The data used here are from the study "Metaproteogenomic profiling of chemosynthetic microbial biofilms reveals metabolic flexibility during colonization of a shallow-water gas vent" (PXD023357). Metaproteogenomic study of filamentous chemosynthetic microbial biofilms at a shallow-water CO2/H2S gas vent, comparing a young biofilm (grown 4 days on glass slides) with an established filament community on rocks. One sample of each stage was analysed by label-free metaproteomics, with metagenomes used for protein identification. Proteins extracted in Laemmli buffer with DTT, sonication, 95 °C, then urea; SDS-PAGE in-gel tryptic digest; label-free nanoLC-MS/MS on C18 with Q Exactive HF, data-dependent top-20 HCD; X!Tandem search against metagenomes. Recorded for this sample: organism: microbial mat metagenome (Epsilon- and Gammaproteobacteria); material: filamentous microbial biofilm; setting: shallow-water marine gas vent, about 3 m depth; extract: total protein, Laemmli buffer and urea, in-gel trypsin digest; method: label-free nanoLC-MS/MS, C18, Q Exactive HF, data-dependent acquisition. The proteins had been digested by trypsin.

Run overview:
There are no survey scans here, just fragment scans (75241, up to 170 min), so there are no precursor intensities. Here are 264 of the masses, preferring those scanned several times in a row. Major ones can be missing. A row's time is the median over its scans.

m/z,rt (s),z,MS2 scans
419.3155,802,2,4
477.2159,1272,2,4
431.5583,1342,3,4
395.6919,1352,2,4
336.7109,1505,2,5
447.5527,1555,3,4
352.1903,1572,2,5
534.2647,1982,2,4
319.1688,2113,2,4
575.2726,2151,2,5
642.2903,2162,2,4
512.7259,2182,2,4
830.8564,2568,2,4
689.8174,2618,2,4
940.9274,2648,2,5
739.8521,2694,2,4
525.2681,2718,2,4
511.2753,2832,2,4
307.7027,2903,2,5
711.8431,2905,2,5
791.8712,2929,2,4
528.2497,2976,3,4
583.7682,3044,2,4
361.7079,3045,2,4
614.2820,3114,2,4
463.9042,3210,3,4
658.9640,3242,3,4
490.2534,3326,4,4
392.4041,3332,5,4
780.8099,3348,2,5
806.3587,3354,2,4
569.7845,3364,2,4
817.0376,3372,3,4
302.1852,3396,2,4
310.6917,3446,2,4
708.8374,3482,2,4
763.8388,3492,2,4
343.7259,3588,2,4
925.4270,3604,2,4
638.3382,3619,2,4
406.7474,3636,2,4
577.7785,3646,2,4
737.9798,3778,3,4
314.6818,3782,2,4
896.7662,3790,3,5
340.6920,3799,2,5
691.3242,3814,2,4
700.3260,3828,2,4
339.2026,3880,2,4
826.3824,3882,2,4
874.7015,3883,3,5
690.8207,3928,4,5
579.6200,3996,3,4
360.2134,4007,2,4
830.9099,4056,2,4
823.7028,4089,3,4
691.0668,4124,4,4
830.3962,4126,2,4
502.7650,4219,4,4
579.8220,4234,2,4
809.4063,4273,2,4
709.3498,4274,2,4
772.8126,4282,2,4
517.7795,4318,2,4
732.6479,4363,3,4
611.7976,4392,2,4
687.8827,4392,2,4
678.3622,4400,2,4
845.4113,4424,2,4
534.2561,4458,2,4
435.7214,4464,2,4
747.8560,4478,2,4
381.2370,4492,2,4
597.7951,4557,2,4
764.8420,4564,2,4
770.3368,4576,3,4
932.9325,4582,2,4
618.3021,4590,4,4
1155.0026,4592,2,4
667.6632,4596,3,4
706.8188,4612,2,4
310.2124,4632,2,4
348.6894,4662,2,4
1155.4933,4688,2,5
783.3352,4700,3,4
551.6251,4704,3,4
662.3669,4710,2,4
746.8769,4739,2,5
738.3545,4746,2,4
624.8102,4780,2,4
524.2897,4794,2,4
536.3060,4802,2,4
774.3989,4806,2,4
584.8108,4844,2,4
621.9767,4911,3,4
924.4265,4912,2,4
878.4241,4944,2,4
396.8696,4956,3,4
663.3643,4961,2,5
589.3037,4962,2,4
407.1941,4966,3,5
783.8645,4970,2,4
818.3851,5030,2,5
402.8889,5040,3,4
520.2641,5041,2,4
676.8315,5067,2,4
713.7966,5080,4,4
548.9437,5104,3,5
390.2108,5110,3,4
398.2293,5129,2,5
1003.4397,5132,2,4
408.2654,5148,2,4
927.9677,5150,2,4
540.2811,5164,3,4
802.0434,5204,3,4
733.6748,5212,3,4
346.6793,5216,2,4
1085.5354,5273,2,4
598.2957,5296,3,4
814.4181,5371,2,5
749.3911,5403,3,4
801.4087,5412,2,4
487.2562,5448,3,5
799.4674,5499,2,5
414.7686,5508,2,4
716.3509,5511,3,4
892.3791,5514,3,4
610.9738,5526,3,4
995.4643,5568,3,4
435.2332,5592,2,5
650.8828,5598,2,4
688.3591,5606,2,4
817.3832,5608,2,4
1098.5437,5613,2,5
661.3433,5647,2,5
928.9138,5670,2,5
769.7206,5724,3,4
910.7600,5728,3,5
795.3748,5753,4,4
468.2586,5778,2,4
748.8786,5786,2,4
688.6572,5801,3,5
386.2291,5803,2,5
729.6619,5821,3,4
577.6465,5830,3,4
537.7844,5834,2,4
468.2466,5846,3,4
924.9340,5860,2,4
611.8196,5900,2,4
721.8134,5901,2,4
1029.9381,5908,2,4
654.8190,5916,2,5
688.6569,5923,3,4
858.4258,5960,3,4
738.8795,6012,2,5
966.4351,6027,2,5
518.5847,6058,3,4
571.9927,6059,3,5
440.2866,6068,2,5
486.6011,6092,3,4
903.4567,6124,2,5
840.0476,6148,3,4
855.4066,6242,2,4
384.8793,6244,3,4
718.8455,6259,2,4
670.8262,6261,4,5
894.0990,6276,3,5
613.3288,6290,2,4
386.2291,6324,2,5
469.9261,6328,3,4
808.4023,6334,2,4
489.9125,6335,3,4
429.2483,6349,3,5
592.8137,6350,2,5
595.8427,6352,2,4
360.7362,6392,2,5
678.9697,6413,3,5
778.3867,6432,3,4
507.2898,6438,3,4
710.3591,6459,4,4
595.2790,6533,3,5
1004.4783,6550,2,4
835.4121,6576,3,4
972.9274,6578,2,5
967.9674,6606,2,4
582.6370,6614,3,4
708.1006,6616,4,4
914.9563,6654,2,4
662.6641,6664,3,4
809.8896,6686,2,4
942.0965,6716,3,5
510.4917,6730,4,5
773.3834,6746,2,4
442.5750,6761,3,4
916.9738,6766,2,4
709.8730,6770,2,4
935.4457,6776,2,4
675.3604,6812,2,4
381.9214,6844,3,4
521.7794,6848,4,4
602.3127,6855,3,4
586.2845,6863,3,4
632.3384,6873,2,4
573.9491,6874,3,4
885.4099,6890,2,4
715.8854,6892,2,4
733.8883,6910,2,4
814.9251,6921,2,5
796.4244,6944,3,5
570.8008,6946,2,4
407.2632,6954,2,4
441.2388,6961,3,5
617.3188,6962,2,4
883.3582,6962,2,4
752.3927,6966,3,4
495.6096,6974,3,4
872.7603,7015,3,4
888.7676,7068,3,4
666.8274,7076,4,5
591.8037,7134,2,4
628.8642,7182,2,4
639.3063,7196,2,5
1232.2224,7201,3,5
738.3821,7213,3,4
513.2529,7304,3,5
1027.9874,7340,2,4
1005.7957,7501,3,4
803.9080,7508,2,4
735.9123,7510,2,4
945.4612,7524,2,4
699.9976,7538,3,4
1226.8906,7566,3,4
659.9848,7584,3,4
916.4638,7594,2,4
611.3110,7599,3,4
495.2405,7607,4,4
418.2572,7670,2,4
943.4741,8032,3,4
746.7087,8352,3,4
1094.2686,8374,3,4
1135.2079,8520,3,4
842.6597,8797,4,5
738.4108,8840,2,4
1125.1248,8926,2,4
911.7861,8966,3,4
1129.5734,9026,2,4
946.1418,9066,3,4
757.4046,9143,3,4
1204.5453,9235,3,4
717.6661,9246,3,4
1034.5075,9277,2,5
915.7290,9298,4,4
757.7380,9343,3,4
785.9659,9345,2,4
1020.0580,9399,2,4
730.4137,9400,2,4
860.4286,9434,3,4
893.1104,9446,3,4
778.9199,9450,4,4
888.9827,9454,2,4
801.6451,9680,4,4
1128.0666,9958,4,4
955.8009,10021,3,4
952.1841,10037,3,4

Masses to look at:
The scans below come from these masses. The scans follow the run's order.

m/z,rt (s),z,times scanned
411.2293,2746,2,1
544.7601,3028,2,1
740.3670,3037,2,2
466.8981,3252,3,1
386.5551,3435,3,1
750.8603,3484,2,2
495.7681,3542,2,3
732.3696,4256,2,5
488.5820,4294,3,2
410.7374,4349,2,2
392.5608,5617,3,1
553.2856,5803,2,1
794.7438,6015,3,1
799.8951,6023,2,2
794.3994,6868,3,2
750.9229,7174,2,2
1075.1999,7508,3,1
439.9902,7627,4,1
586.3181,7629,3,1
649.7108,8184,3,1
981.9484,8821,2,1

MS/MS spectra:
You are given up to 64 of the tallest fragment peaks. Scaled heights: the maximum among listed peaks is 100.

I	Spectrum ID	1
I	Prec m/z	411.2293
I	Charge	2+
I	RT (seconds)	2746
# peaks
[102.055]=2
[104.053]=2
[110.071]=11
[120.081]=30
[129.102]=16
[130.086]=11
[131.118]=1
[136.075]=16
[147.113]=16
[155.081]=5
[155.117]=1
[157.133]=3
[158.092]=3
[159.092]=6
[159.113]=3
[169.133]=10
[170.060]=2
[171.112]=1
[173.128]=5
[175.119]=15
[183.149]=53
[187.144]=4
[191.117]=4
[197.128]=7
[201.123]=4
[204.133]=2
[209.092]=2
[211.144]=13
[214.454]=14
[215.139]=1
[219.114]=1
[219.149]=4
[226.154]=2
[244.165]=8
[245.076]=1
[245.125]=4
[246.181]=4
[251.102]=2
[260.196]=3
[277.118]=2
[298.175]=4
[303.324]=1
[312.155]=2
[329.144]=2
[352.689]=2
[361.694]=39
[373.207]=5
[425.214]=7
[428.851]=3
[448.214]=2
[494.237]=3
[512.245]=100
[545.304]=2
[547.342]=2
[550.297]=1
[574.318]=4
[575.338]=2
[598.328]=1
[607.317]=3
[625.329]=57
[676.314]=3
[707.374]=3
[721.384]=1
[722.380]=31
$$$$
Putative peptide: VPISYSR 85%
Fragment ions:
mz,ion
175.119,y1
425.214,y3
512.245,y4
625.329,y5
722.380,y6
361.694,y6^2
197.128,b2
158.092,y1-NH3
245.125,y2-NH3
494.237,y4-H2O
607.317,y5-H2O
352.689,y6-H2O^2
169.133,a2
173.128,int IS-CO
183.149,int PI-CO
201.123,int IS
211.144,int PI
251.102,int SY
298.175,int PIS
136.075,immonium Y

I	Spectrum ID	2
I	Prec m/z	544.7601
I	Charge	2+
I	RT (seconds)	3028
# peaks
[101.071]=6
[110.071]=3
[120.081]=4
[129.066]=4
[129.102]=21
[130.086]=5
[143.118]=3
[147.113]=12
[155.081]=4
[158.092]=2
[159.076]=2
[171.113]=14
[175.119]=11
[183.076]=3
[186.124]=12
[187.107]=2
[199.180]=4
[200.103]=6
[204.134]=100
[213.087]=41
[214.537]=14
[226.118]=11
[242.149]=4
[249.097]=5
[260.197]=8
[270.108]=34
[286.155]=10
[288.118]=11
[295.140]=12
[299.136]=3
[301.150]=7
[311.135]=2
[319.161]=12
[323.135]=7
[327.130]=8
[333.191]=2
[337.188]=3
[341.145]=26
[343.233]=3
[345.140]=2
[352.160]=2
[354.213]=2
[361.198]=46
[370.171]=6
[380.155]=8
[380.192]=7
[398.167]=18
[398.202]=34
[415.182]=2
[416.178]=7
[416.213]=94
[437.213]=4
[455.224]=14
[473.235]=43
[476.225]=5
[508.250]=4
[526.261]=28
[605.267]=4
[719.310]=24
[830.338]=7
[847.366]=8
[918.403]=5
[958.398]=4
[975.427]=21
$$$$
Putative peptide: LGAQNEDWR 99%
Fragment ions:
mz,ion
175.119,y1
361.198,y2
476.225,y3
605.267,y4
719.310,y5
847.366,y6
918.403,y7
975.427,y8
171.113,b2
242.149,b3
158.092,y1-NH3
830.338,y6-NH3
415.182,y6-H2O^2
958.398,y8-NH3
143.118,a2
101.071,immonium Q

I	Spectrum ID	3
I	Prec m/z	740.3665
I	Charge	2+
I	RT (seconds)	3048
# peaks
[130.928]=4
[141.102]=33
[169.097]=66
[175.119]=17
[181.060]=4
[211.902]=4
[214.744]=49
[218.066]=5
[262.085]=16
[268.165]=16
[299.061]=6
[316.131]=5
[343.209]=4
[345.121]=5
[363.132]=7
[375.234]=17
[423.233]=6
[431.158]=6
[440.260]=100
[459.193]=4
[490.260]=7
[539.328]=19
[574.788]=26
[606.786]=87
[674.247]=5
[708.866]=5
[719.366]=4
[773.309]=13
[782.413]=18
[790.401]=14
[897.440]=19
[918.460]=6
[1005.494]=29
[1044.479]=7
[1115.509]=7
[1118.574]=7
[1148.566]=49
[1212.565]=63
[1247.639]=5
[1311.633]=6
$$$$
Putative peptide: APVPAM[Oxidation]DNEVPPAR 99%
Fragment ions:
mz,ion
175.119,y1
343.209,y3
440.260,y4
539.328,y5
782.413,y7
897.440,y8
1044.479,y9
1115.509,y10
1212.565,y11
606.786,y11^2
1311.633,y12
169.097,b2
268.165,b3
423.233,y4-NH3
1148.566,y11-CH4SO
574.788,y11-CH4SO^2
1247.639,y12-CH4SO
141.102,a2
316.131,int PAM[Oxidation]
431.158,int PAM[Oxidation]D
674.247,int PAM[Oxidation]DNE

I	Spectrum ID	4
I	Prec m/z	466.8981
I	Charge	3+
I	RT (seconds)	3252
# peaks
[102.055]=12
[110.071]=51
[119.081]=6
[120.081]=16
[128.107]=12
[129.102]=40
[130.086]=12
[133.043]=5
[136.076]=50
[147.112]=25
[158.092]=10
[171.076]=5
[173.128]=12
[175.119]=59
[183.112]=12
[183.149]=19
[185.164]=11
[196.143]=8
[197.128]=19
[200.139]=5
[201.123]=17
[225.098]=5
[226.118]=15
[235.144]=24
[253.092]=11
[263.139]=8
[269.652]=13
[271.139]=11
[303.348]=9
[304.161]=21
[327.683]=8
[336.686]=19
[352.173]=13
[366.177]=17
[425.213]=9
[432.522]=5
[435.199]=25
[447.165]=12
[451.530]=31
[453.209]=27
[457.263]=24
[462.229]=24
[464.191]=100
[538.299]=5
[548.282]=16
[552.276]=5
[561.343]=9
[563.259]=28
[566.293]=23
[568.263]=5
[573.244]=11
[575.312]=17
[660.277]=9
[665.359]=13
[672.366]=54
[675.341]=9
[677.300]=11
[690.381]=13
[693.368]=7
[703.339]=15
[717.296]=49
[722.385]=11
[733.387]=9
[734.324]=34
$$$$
Putative peptide: IDHSLVGNVC[Carbamidomethyl]ER 99%
Fragment ions:
mz,ion
175.119,y1
304.161,y2
464.191,y3
563.259,y4
677.300,y5
734.324,y6
366.177,b3
453.209,b4
566.293,b5
665.359,b6
722.385,b7
158.092,y1-NH3
447.165,y3-NH3
660.277,y5-NH3
717.296,y6-NH3
435.199,b4-H2O
548.282,b5-H2O
201.123,a2
425.213,a4
538.299,a5
225.098,int HS
253.092,int DH
271.139,int VGN
102.055,immonium E
110.071,immonium H
133.043,immonium C(cam)

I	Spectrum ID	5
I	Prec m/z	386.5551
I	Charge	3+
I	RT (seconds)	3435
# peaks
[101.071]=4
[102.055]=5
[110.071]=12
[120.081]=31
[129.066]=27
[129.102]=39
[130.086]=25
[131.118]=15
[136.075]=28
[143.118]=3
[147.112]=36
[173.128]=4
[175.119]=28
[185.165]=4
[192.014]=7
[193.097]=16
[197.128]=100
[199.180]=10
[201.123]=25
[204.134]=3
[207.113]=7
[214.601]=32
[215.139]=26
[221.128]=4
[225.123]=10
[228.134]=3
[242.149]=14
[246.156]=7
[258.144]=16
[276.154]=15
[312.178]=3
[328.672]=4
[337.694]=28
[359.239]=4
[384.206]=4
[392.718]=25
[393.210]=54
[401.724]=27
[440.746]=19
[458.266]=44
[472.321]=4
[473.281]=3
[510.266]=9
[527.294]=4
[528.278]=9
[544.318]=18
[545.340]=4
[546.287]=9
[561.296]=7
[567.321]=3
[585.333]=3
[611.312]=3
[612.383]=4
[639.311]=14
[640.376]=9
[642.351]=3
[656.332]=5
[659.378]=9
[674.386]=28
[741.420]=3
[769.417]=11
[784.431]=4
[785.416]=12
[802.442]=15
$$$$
Putative peptide: unknown

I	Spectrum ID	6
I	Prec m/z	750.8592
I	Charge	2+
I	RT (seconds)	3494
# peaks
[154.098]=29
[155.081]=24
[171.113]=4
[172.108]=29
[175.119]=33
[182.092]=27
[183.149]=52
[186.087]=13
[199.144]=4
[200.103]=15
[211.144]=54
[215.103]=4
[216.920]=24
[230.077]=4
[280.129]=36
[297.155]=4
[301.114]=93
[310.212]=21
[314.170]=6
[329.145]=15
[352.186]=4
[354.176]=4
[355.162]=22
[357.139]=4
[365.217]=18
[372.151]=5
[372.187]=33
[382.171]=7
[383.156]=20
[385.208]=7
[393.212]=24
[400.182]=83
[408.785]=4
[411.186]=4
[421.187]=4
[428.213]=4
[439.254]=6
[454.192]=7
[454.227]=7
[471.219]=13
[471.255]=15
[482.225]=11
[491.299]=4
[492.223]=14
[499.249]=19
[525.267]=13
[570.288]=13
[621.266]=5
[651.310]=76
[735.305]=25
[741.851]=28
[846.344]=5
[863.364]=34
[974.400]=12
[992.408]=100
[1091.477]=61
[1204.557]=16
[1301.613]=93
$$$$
Putative peptide: QAPLVEQNEAMDR 99%
Fragment ions:
mz,ion
175.119,y1
421.187,y3
492.223,y4
621.266,y5
735.305,y6
863.364,y7
992.408,y8
1091.477,y9
1204.557,y10
1301.613,y11
651.310,y11^2
200.103,b2
297.155,b3
846.344,y7-NH3
974.400,y8-H2O
182.092,b2-H2O
280.129,b3-NH3
393.212,b4-NH3
491.299,b5-H2O
172.108,a2
741.851,prec-H2O^2
183.149,int PL-CO
211.144,int PL
310.212,int PLV
372.151,int EQN
439.254,int PLVE
471.219,int VEQN

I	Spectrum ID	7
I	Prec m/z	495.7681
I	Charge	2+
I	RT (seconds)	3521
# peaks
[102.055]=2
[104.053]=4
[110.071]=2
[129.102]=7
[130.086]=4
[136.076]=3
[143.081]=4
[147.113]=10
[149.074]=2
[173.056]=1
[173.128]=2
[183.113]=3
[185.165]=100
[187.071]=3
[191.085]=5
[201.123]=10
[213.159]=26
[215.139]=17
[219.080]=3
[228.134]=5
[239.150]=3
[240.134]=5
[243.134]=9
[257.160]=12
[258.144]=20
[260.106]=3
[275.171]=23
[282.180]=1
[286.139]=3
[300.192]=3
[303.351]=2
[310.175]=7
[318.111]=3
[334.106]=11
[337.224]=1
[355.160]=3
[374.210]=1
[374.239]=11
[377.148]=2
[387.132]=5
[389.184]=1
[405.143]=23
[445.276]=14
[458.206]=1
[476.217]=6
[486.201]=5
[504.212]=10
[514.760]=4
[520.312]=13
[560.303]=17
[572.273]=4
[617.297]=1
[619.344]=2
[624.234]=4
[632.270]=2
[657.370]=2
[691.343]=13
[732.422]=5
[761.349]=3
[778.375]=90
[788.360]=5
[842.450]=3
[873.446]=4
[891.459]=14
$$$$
Putative peptide: VLSMDAVQK 99%
Fragment ions:
mz,ion
147.113,y1
275.171,y2
374.239,y3
445.276,y4
560.303,y5
691.343,y6
778.375,y7
891.459,y8
213.159,b2
300.192,b3
617.297,b6
129.102,y1-H2O
130.086,y1-NH3
257.160,y2-H2O
258.144,y2-NH3
761.349,y7-NH3
873.446,y8-H2O
282.180,b3-H2O
185.165,a2
173.128,int LS-CO
183.113,int LS-H2O
187.071,int DA
191.085,int SM-CO
201.123,int LS
219.080,int SM
228.134,int VQ
286.139,int DAV
318.111,int MDA
334.106,int SMD
405.143,int SMDA
104.053,immonium M

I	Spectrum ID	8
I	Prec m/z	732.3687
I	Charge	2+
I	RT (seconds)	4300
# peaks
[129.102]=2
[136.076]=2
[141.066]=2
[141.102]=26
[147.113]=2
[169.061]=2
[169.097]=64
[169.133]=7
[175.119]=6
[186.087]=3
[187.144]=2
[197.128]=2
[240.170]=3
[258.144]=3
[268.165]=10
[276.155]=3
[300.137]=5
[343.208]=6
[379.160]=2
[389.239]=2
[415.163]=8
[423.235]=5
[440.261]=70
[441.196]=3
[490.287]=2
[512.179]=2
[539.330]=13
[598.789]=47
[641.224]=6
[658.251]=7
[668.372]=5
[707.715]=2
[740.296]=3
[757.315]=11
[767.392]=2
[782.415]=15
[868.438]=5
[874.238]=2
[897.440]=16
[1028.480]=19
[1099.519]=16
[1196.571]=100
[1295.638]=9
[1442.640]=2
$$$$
Against scan 3, this peptide measures about 16.00 Da lighter. Recurring here: scan 3's b2, b3, y1, y3, y4, y5, y7 and y8. Moved by the same mass, divided by the ion's charge: that scan's y9 to 1028.480, y10 to 1099.519, y11 to 1196.571, y11^2 to 598.789, y12 to 1295.638.
Putative peptide: APVPAMDNEVPPAR 99%
Fragment ions:
mz,ion
175.119,y1
343.208,y3
440.261,y4
539.330,y5
668.372,y6
782.415,y7
897.440,y8
1028.480,y9
1099.519,y10
1196.571,y11
598.789,y11^2
1295.638,y12
169.097,b2
268.165,b3
423.235,y4-NH3
141.102,a2
240.170,a3
169.133,int PV-CO
197.128,int PV
300.137,int PAM
415.163,int PAMD
658.251,int PAMDNE

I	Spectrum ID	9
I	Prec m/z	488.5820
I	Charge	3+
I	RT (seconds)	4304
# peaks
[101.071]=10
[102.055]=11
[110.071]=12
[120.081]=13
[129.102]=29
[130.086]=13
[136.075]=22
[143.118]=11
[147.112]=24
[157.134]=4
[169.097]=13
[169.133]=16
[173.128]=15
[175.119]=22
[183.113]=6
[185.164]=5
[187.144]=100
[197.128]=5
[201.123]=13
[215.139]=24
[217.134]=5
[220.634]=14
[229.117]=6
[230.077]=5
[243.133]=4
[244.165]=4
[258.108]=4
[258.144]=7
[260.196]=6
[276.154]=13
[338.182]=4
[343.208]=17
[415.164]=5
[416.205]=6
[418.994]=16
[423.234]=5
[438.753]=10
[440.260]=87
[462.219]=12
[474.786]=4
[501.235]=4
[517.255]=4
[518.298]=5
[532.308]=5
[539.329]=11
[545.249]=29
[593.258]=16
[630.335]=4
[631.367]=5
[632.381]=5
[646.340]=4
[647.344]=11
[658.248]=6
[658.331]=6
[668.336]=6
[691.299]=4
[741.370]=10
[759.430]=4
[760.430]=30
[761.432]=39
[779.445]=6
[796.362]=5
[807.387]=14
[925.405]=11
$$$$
Same neutral mass as scan 8, in a different charge state and at about the same time. Shared peaks include that scan's b2, y1, y3, y4 and y5.
Putative peptide: APVPAMDNEVPPAR 90%
Fragment ions:
mz,ion
175.119,y1
343.208,y3
440.260,y4
220.634,y4^2
539.329,y5
169.097,b2
796.362,b8
925.405,b9
423.234,y4-NH3
415.164,int PAMD
658.248,int PAMDNE
102.055,immonium E

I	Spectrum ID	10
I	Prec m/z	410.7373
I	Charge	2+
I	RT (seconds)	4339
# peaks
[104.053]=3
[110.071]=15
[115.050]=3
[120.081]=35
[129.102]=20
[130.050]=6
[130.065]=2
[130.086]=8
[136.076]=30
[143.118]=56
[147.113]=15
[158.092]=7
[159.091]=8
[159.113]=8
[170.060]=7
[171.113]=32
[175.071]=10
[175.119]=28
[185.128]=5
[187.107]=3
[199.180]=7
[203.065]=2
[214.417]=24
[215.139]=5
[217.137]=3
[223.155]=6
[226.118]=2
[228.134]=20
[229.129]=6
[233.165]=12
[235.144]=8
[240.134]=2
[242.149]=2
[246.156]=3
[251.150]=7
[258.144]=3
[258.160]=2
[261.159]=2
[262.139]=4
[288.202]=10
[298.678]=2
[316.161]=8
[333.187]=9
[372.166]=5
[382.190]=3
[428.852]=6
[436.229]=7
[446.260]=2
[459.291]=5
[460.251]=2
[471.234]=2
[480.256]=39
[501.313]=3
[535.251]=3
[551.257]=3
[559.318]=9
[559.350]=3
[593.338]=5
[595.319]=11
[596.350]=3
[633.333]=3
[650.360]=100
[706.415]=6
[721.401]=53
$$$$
Putative peptide: VAGLFSAR 98%
Fragment ions:
mz,ion
175.119,y1
246.156,y2
333.187,y3
480.256,y4
593.338,y5
650.360,y6
721.401,y7
171.113,b2
228.134,b3
158.092,y1-NH3
229.129,y2-NH3
316.161,y3-NH3
633.333,y6-NH3
143.118,a2
233.165,int LF-CO
242.149,int AGL
261.159,int LF
120.081,immonium F

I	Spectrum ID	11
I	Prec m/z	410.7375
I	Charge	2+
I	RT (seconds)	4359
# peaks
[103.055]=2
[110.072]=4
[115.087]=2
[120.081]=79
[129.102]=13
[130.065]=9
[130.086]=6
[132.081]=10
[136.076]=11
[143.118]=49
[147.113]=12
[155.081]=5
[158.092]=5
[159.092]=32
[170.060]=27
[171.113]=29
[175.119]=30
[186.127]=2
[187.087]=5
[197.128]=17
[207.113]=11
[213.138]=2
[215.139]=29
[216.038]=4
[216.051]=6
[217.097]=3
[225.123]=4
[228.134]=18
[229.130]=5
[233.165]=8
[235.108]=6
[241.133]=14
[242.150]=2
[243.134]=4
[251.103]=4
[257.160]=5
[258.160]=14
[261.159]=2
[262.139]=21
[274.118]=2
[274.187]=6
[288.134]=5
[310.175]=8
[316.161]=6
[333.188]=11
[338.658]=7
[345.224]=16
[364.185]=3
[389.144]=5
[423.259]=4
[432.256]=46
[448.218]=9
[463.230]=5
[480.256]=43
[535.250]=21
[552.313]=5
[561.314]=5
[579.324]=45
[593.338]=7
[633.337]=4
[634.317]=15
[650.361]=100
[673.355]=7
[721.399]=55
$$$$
The same precursor as scan 10 and at about the same time. Recurring here: scan 10's b2, b3, y1, y3, y4, y5, y6 and y7.
Putative peptide: VAGLFSAR 95%
Fragment ions:
mz,ion
175.119,y1
333.188,y3
480.256,y4
593.338,y5
650.361,y6
721.399,y7
171.113,b2
228.134,b3
158.092,y1-NH3
229.130,y2-NH3
316.161,y3-NH3
463.230,y4-NH3
633.337,y6-NH3
143.118,a2
207.113,int FS-CO
217.097,int FS-H2O
233.165,int LF-CO
235.108,int FS
242.150,int AGL
261.159,int LF
120.081,immonium F

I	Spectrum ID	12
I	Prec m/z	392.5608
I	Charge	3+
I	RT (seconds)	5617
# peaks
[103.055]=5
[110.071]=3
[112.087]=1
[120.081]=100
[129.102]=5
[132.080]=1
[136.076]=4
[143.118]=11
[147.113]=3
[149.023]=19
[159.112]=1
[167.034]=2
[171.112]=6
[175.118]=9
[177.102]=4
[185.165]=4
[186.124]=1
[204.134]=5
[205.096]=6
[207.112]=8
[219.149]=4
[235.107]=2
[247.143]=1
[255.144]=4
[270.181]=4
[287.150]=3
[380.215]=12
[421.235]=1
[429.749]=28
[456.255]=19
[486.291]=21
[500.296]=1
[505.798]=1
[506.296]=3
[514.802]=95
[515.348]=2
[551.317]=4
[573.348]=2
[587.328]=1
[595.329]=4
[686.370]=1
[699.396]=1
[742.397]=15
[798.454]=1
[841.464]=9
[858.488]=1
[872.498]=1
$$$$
Putative peptide: FGIVFRPSPR 99%
Fragment ions:
mz,ion
175.118,y1
456.255,y4
380.215,y6^2
858.488,y7
429.749,y7^2
486.291,y8^2
514.802,y9^2
205.096,b2
255.144,y2-NH3
595.329,y5-NH3
742.397,y6-NH3
841.464,y7-NH3
421.235,y7-NH3^2
505.798,y9-H2O^2
177.102,a2
143.118,int GI-CO
171.112,int GI
219.149,int VF-CO
247.143,int VF
270.181,int GIV
500.296,int VFRP
112.087,immonium R-NH3
120.081,immonium F

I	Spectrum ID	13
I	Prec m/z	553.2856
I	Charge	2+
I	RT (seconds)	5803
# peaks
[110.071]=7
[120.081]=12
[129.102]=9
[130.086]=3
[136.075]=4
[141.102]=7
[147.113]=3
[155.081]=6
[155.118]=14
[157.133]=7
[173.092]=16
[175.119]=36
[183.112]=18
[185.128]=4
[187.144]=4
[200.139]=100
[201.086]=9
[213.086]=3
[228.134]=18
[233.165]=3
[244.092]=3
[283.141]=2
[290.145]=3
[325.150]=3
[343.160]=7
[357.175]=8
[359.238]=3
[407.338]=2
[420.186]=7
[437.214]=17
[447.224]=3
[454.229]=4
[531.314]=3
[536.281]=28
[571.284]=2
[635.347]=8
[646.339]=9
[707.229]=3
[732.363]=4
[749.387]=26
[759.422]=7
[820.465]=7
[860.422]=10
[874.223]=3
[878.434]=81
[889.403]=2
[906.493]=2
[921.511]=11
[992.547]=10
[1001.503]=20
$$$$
Putative peptide: NIENVVFDR 99%
Fragment ions:
mz,ion
175.119,y1
290.145,y2
437.214,y3
536.281,y4
635.347,y5
749.387,y6
878.434,y7
228.134,b2
357.175,b3
420.186,y3-NH3
732.363,y6-NH3
860.422,y7-H2O
200.139,a2
244.092,int EN
325.150,int ENV-H2O
343.160,int ENV
120.081,immonium F

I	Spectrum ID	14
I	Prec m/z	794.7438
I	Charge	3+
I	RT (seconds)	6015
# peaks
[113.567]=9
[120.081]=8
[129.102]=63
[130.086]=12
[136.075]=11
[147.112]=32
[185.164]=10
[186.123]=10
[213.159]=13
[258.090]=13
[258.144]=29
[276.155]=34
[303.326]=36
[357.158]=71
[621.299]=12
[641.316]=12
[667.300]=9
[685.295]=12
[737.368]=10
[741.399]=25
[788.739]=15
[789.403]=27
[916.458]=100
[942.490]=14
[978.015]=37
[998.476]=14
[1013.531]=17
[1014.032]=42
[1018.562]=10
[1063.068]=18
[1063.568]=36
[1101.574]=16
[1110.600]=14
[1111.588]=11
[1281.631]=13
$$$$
Putative peptide: C[Carbamidomethyl]PVAAIRPAMVDGKPSLEVDEK 90%
Fragment ions:
mz,ion
147.112,y1
276.155,y2
916.458,y8
1101.574,y10
942.490,y17^2
978.015,y18^2
1013.531,y19^2
1063.068,y20^2
1111.588,y21^2
741.399,y21^3
258.090,b2
357.158,b3
1281.631,b12
641.316,b12^2
129.102,y1-H2O
130.086,y1-NH3
258.144,y2-H2O
788.739,prec-H2O^3
186.123,int GK
1063.568,y20^2 isotope

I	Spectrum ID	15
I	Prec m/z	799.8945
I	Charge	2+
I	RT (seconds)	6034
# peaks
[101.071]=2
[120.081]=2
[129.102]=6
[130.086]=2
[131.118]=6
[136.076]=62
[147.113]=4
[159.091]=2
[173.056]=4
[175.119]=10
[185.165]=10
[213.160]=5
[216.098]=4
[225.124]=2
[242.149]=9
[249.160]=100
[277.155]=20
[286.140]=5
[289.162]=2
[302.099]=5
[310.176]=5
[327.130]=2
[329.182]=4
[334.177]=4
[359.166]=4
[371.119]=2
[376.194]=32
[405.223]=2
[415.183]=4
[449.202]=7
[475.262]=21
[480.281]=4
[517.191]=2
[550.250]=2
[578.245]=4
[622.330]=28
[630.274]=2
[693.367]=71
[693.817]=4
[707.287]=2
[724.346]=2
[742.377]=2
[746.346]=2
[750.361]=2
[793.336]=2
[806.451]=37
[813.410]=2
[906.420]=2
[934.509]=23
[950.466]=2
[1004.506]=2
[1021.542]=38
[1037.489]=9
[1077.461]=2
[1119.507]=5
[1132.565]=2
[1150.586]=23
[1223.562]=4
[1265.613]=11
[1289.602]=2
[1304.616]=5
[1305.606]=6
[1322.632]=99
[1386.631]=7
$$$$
Putative peptide: YIGDESQIAFVSNR 99%
Fragment ions:
mz,ion
175.119,y1
289.162,y2
376.194,y3
475.262,y4
622.330,y5
693.367,y6
806.451,y7
934.509,y8
1021.542,y9
1150.586,y10
1265.613,y11
1322.632,y12
277.155,b2
334.177,b3
449.202,b4
578.245,b5
793.336,b7
906.420,b8
359.166,y3-NH3
1004.506,y9-NH3
1132.565,y10-H2O
1304.616,y12-H2O
1305.606,y12-NH3
249.160,a2
550.250,a5
173.056,int GD
216.098,int SQ
242.149,int QI
286.140,int IGD
302.099,int GDE
329.182,int SQI
415.183,int IGDE
101.071,immonium Q
120.081,immonium F
136.076,immonium Y

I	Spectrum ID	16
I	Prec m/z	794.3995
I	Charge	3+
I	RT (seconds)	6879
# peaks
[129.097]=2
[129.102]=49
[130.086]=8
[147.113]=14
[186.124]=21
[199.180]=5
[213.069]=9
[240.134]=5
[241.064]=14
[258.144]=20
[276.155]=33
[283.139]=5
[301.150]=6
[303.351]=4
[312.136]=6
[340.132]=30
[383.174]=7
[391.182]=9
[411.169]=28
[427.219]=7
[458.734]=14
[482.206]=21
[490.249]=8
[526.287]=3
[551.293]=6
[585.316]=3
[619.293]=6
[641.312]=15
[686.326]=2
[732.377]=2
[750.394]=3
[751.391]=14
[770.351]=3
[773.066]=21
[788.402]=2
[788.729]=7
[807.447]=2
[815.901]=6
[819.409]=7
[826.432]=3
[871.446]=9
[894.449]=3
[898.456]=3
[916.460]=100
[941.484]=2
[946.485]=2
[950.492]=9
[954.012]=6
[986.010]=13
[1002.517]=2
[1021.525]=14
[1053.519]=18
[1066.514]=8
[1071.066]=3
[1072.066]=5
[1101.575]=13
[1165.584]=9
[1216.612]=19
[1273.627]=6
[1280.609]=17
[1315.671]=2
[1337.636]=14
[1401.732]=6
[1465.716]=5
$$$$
Compared with scan 14, this peptide measures about 1.03 Da lighter. Recurring here: that scan's y1, y2, y8 and y10. Shifted by that mass: scan 14's b12 to 1280.609.
Putative peptide: C[Pyro-carbamidomethyl]PVAAIRPAM[Oxidation]VDGKPSLEVDEK 70%
Fragment ions:
mz,ion
147.113,y1
276.155,y2
391.182,y3
490.249,y4
619.293,y5
732.377,y6
819.409,y7
916.460,y8
458.734,y8^2
1101.575,y10
551.293,y10^2
1216.612,y11
1315.671,y12
815.901,y15^2
950.492,y17^2
986.010,y18^2
1021.525,y19^2
1071.066,y20^2
241.064,b2
340.132,b3
411.169,b4
482.206,b5
751.391,b7
1066.514,b10
1165.584,b11
1280.609,b12
1337.636,b13
1465.716,b14
1053.519,b20^2
129.102,y1-H2O
130.086,y1-NH3
258.144,y2-H2O
898.456,y8-H2O
941.484,y17-H2O^2
954.012,y18-CH4SO^2
1002.517,b10-CH4SO
1273.627,b13-CH4SO
1401.732,b14-CH4SO
213.069,a2
312.136,a3
383.174,a4
773.066,prec-CH4SO^3
788.402,prec-H2O^3
788.729,prec-NH3^3
186.124,int GK
301.150,int DGK
427.219,int PSLE
526.287,int PSLEV
641.312,int PSLEVD

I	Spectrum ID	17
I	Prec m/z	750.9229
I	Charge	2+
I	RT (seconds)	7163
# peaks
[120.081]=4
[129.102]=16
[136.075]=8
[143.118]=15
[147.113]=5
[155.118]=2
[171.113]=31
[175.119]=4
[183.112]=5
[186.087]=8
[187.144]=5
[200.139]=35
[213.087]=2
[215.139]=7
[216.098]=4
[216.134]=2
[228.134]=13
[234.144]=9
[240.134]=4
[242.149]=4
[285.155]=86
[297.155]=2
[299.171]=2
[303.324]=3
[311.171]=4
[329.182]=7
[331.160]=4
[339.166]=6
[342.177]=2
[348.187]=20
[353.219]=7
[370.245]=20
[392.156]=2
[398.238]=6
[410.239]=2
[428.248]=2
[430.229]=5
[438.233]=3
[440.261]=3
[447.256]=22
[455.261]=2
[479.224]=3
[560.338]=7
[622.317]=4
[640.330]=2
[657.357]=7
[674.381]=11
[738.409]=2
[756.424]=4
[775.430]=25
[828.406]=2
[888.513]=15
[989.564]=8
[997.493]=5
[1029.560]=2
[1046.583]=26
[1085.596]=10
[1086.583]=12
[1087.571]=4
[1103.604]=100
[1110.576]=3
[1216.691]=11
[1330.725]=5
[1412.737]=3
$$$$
Putative peptide: VANIGGTITNIVNSK 99%
Fragment ions:
mz,ion
147.113,y1
234.144,y2
348.187,y3
447.256,y4
560.338,y5
674.381,y6
775.430,y7
888.513,y8
989.564,y9
1046.583,y10
1103.604,y11
1216.691,y12
1330.725,y13
171.113,b2
285.155,b3
398.238,b4
455.261,b5
129.102,y1-H2O
216.134,y2-H2O
331.160,y3-NH3
430.229,y4-NH3
657.357,y6-NH3
1029.560,y10-NH3
1085.596,y11-H2O
1086.583,y11-NH3
438.233,b5-NH3
143.118,a2
370.245,a4
186.087,int AN
187.144,int TI-CO
200.139,int NI-CO
215.139,int TI
216.098,int TN
228.134,int NI
299.171,int ANI
311.171,int ITN-H2O
329.182,int ITN
342.177,int NIGG
428.248,int TNIV

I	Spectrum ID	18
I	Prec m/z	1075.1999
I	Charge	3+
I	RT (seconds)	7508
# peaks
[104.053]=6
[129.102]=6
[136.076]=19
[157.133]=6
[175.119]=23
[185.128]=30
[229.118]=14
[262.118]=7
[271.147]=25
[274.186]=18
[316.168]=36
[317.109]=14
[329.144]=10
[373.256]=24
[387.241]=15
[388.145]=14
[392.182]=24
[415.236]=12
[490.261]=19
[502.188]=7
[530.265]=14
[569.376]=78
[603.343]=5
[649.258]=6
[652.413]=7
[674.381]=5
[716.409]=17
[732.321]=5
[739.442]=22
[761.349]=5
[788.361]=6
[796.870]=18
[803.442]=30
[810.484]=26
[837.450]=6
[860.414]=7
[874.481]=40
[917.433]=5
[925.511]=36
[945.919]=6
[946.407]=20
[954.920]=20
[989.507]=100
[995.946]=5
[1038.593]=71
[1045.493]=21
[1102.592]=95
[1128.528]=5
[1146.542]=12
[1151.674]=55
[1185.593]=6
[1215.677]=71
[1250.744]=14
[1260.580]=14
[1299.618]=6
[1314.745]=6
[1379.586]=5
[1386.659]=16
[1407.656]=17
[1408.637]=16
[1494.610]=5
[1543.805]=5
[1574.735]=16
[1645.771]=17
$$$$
Putative peptide: unidentified

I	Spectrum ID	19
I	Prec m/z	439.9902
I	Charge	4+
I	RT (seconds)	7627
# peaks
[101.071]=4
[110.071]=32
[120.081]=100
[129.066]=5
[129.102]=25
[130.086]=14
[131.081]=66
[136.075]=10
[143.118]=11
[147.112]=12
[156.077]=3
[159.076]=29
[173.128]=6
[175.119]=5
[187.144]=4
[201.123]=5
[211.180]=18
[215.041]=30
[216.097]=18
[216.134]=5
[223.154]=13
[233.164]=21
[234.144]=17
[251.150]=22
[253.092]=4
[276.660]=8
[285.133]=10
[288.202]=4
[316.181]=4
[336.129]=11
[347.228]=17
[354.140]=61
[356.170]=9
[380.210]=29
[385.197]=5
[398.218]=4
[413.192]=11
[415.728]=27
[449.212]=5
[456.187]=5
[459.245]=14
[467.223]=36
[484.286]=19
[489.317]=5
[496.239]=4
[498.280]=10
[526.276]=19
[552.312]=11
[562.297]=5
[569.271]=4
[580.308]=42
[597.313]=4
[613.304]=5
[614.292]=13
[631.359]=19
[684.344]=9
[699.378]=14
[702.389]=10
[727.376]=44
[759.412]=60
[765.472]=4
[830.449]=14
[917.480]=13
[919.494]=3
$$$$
Putative peptide: TDHILFISAGAFHLSK 99%
Fragment ions:
mz,ion
147.112,y1
234.144,y2
347.228,y3
484.286,y4
631.359,y5
316.181,y5^2
702.389,y6
759.412,y7
380.210,y7^2
830.449,y8
415.728,y8^2
917.480,y9
459.245,y9^2
354.140,b3
467.223,b4
580.308,b5
727.376,b6
129.102,y1-H2O
130.086,y1-NH3
216.134,y2-H2O
336.129,b3-H2O
449.212,b4-H2O
562.297,b5-H2O
552.312,a5
699.378,a6
101.071,int AG-CO
129.066,int AG
131.081,int SA-CO
159.076,int SA
173.128,int IS-CO
201.123,int IS
216.097,int SAG
223.154,int HI-CO
251.150,int HI
253.092,int DH
285.133,int FH
356.170,int AFH
398.218,int FHL
413.192,int GAFH
110.071,immonium H
120.081,immonium F

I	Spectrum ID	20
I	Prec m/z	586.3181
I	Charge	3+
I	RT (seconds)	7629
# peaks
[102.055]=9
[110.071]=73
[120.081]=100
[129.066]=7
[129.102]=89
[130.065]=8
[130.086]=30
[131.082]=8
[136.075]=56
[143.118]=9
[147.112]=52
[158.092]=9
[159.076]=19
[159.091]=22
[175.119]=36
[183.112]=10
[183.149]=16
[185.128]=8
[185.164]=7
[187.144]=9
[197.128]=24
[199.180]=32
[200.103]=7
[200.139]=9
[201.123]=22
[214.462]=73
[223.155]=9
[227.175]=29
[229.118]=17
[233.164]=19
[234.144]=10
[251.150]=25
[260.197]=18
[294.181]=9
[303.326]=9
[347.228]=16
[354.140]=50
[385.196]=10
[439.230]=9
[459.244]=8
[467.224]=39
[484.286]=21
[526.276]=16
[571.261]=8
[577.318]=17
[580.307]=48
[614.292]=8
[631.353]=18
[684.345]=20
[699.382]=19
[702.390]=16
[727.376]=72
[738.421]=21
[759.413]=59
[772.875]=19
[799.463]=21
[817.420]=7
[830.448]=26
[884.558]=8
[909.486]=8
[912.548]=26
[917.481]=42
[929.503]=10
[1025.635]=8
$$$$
Same neutral mass as scan 19, at another charge and at about the same time. Shared peaks include scan 19's y3, y4, y5, y6, y7, y8, y9 and y9^2.
Putative peptide: TDHILFISAGAFHLSK 99%
Fragment ions:
mz,ion
147.112,y1
234.144,y2
347.228,y3
484.286,y4
631.353,y5
702.390,y6
759.413,y7
830.448,y8
917.481,y9
459.244,y9^2
354.140,b3
467.224,b4
580.307,b5
727.376,b6
129.102,y1-H2O
130.086,y1-NH3
909.486,b8-H2O
439.230,a4
699.382,a6
129.066,int AG
131.082,int SA-CO
159.076,int SA
183.112,int IS-H2O
199.180,int IL-CO
200.103,int AGA
201.123,int IS
223.155,int HI-CO
227.175,int IL
251.150,int HI
110.071,immonium H
120.081,immonium F

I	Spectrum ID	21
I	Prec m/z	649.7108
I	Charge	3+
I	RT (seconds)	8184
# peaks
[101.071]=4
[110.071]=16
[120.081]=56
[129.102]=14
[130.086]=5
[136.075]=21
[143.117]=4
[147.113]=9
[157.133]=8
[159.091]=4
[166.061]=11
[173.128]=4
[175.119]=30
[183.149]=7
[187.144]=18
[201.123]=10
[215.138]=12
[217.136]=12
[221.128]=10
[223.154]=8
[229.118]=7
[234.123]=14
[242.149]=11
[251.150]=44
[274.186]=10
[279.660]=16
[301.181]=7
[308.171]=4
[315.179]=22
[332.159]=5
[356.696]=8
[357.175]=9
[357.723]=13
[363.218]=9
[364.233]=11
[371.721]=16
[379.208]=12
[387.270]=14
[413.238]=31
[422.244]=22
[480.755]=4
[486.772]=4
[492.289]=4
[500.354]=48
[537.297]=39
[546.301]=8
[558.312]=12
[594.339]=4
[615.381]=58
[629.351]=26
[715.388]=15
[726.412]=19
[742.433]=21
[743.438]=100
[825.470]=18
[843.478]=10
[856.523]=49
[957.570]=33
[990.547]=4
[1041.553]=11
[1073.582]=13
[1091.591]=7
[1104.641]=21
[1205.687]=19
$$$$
Putative peptide: LHIGHALTFTLQDIIVR 99%
Fragment ions:
mz,ion
175.119,y1
274.186,y2
387.270,y3
500.354,y4
615.381,y5
743.438,y6
856.523,y7
957.570,y8
1104.641,y9
1205.687,y10
251.150,b2
364.233,b3
558.312,b5
279.660,b5^2
629.351,b6
315.179,b6^2
742.433,b7
371.721,b7^2
843.478,b8
422.244,b8^2
990.547,b9
1091.591,b10
546.301,b10^2
726.412,y6-NH3
363.218,y6-H2O^2
594.339,y10-H2O^2
825.470,b8-H2O
413.238,b8-H2O^2
486.772,b9-H2O^2
1073.582,b10-H2O
537.297,b10-H2O^2
223.154,a2
187.144,int LT-CO
201.123,int DI-CO
215.138,int LT
229.118,int DI
242.149,int LQ
308.171,int HIG
357.175,int LQD
379.208,int IGHA
101.071,immonium Q
110.071,immonium H
120.081,immonium F

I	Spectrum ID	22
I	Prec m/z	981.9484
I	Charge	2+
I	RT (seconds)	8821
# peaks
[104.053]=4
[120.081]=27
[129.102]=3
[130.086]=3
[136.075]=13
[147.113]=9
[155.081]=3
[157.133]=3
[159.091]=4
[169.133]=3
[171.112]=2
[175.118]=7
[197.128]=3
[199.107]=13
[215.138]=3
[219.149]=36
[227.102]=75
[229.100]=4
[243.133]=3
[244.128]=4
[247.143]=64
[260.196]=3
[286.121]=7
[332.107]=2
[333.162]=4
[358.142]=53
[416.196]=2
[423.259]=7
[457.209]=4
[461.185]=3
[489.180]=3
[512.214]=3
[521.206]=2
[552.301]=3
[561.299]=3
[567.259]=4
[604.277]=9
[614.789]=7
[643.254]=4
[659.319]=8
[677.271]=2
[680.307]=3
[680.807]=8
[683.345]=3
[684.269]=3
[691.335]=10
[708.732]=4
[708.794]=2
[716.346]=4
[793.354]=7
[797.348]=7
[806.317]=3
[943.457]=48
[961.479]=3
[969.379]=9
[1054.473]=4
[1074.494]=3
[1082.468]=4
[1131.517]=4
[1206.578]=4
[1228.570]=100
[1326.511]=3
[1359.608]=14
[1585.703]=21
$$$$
Putative peptide: unknown

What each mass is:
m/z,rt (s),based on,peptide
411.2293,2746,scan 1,VPISYSR
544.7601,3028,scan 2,LGAQNEDWR
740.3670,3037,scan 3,APVPAM[Oxidation]DNEVPPAR
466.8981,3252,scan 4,IDHSLVGNVC[Carbamidomethyl]ER
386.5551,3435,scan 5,unassigned
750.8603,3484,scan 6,QAPLVEQNEAMDR
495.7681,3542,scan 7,VLSMDAVQK
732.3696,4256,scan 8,APVPAMDNEVPPAR
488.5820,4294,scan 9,APVPAMDNEVPPAR
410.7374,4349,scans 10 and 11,VAGLFSAR
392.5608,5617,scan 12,FGIVFRPSPR
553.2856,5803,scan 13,NIENVVFDR
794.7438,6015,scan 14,C[Carbamidomethyl]PVAAIRPAMVDGKPSLEVDEK
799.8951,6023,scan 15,YIGDESQIAFVSNR
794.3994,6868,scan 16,C[Pyro-carbamidomethyl]PVAAIRPAM[Oxidation]VDGKPSLEVDEK (uncertain)
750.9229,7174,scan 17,VANIGGTITNIVNSK
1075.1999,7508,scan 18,unassigned
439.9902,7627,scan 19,TDHILFISAGAFHLSK
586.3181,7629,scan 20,TDHILFISAGAFHLSK
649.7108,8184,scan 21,LHIGHALTFTLQDIIVR
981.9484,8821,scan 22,unassigned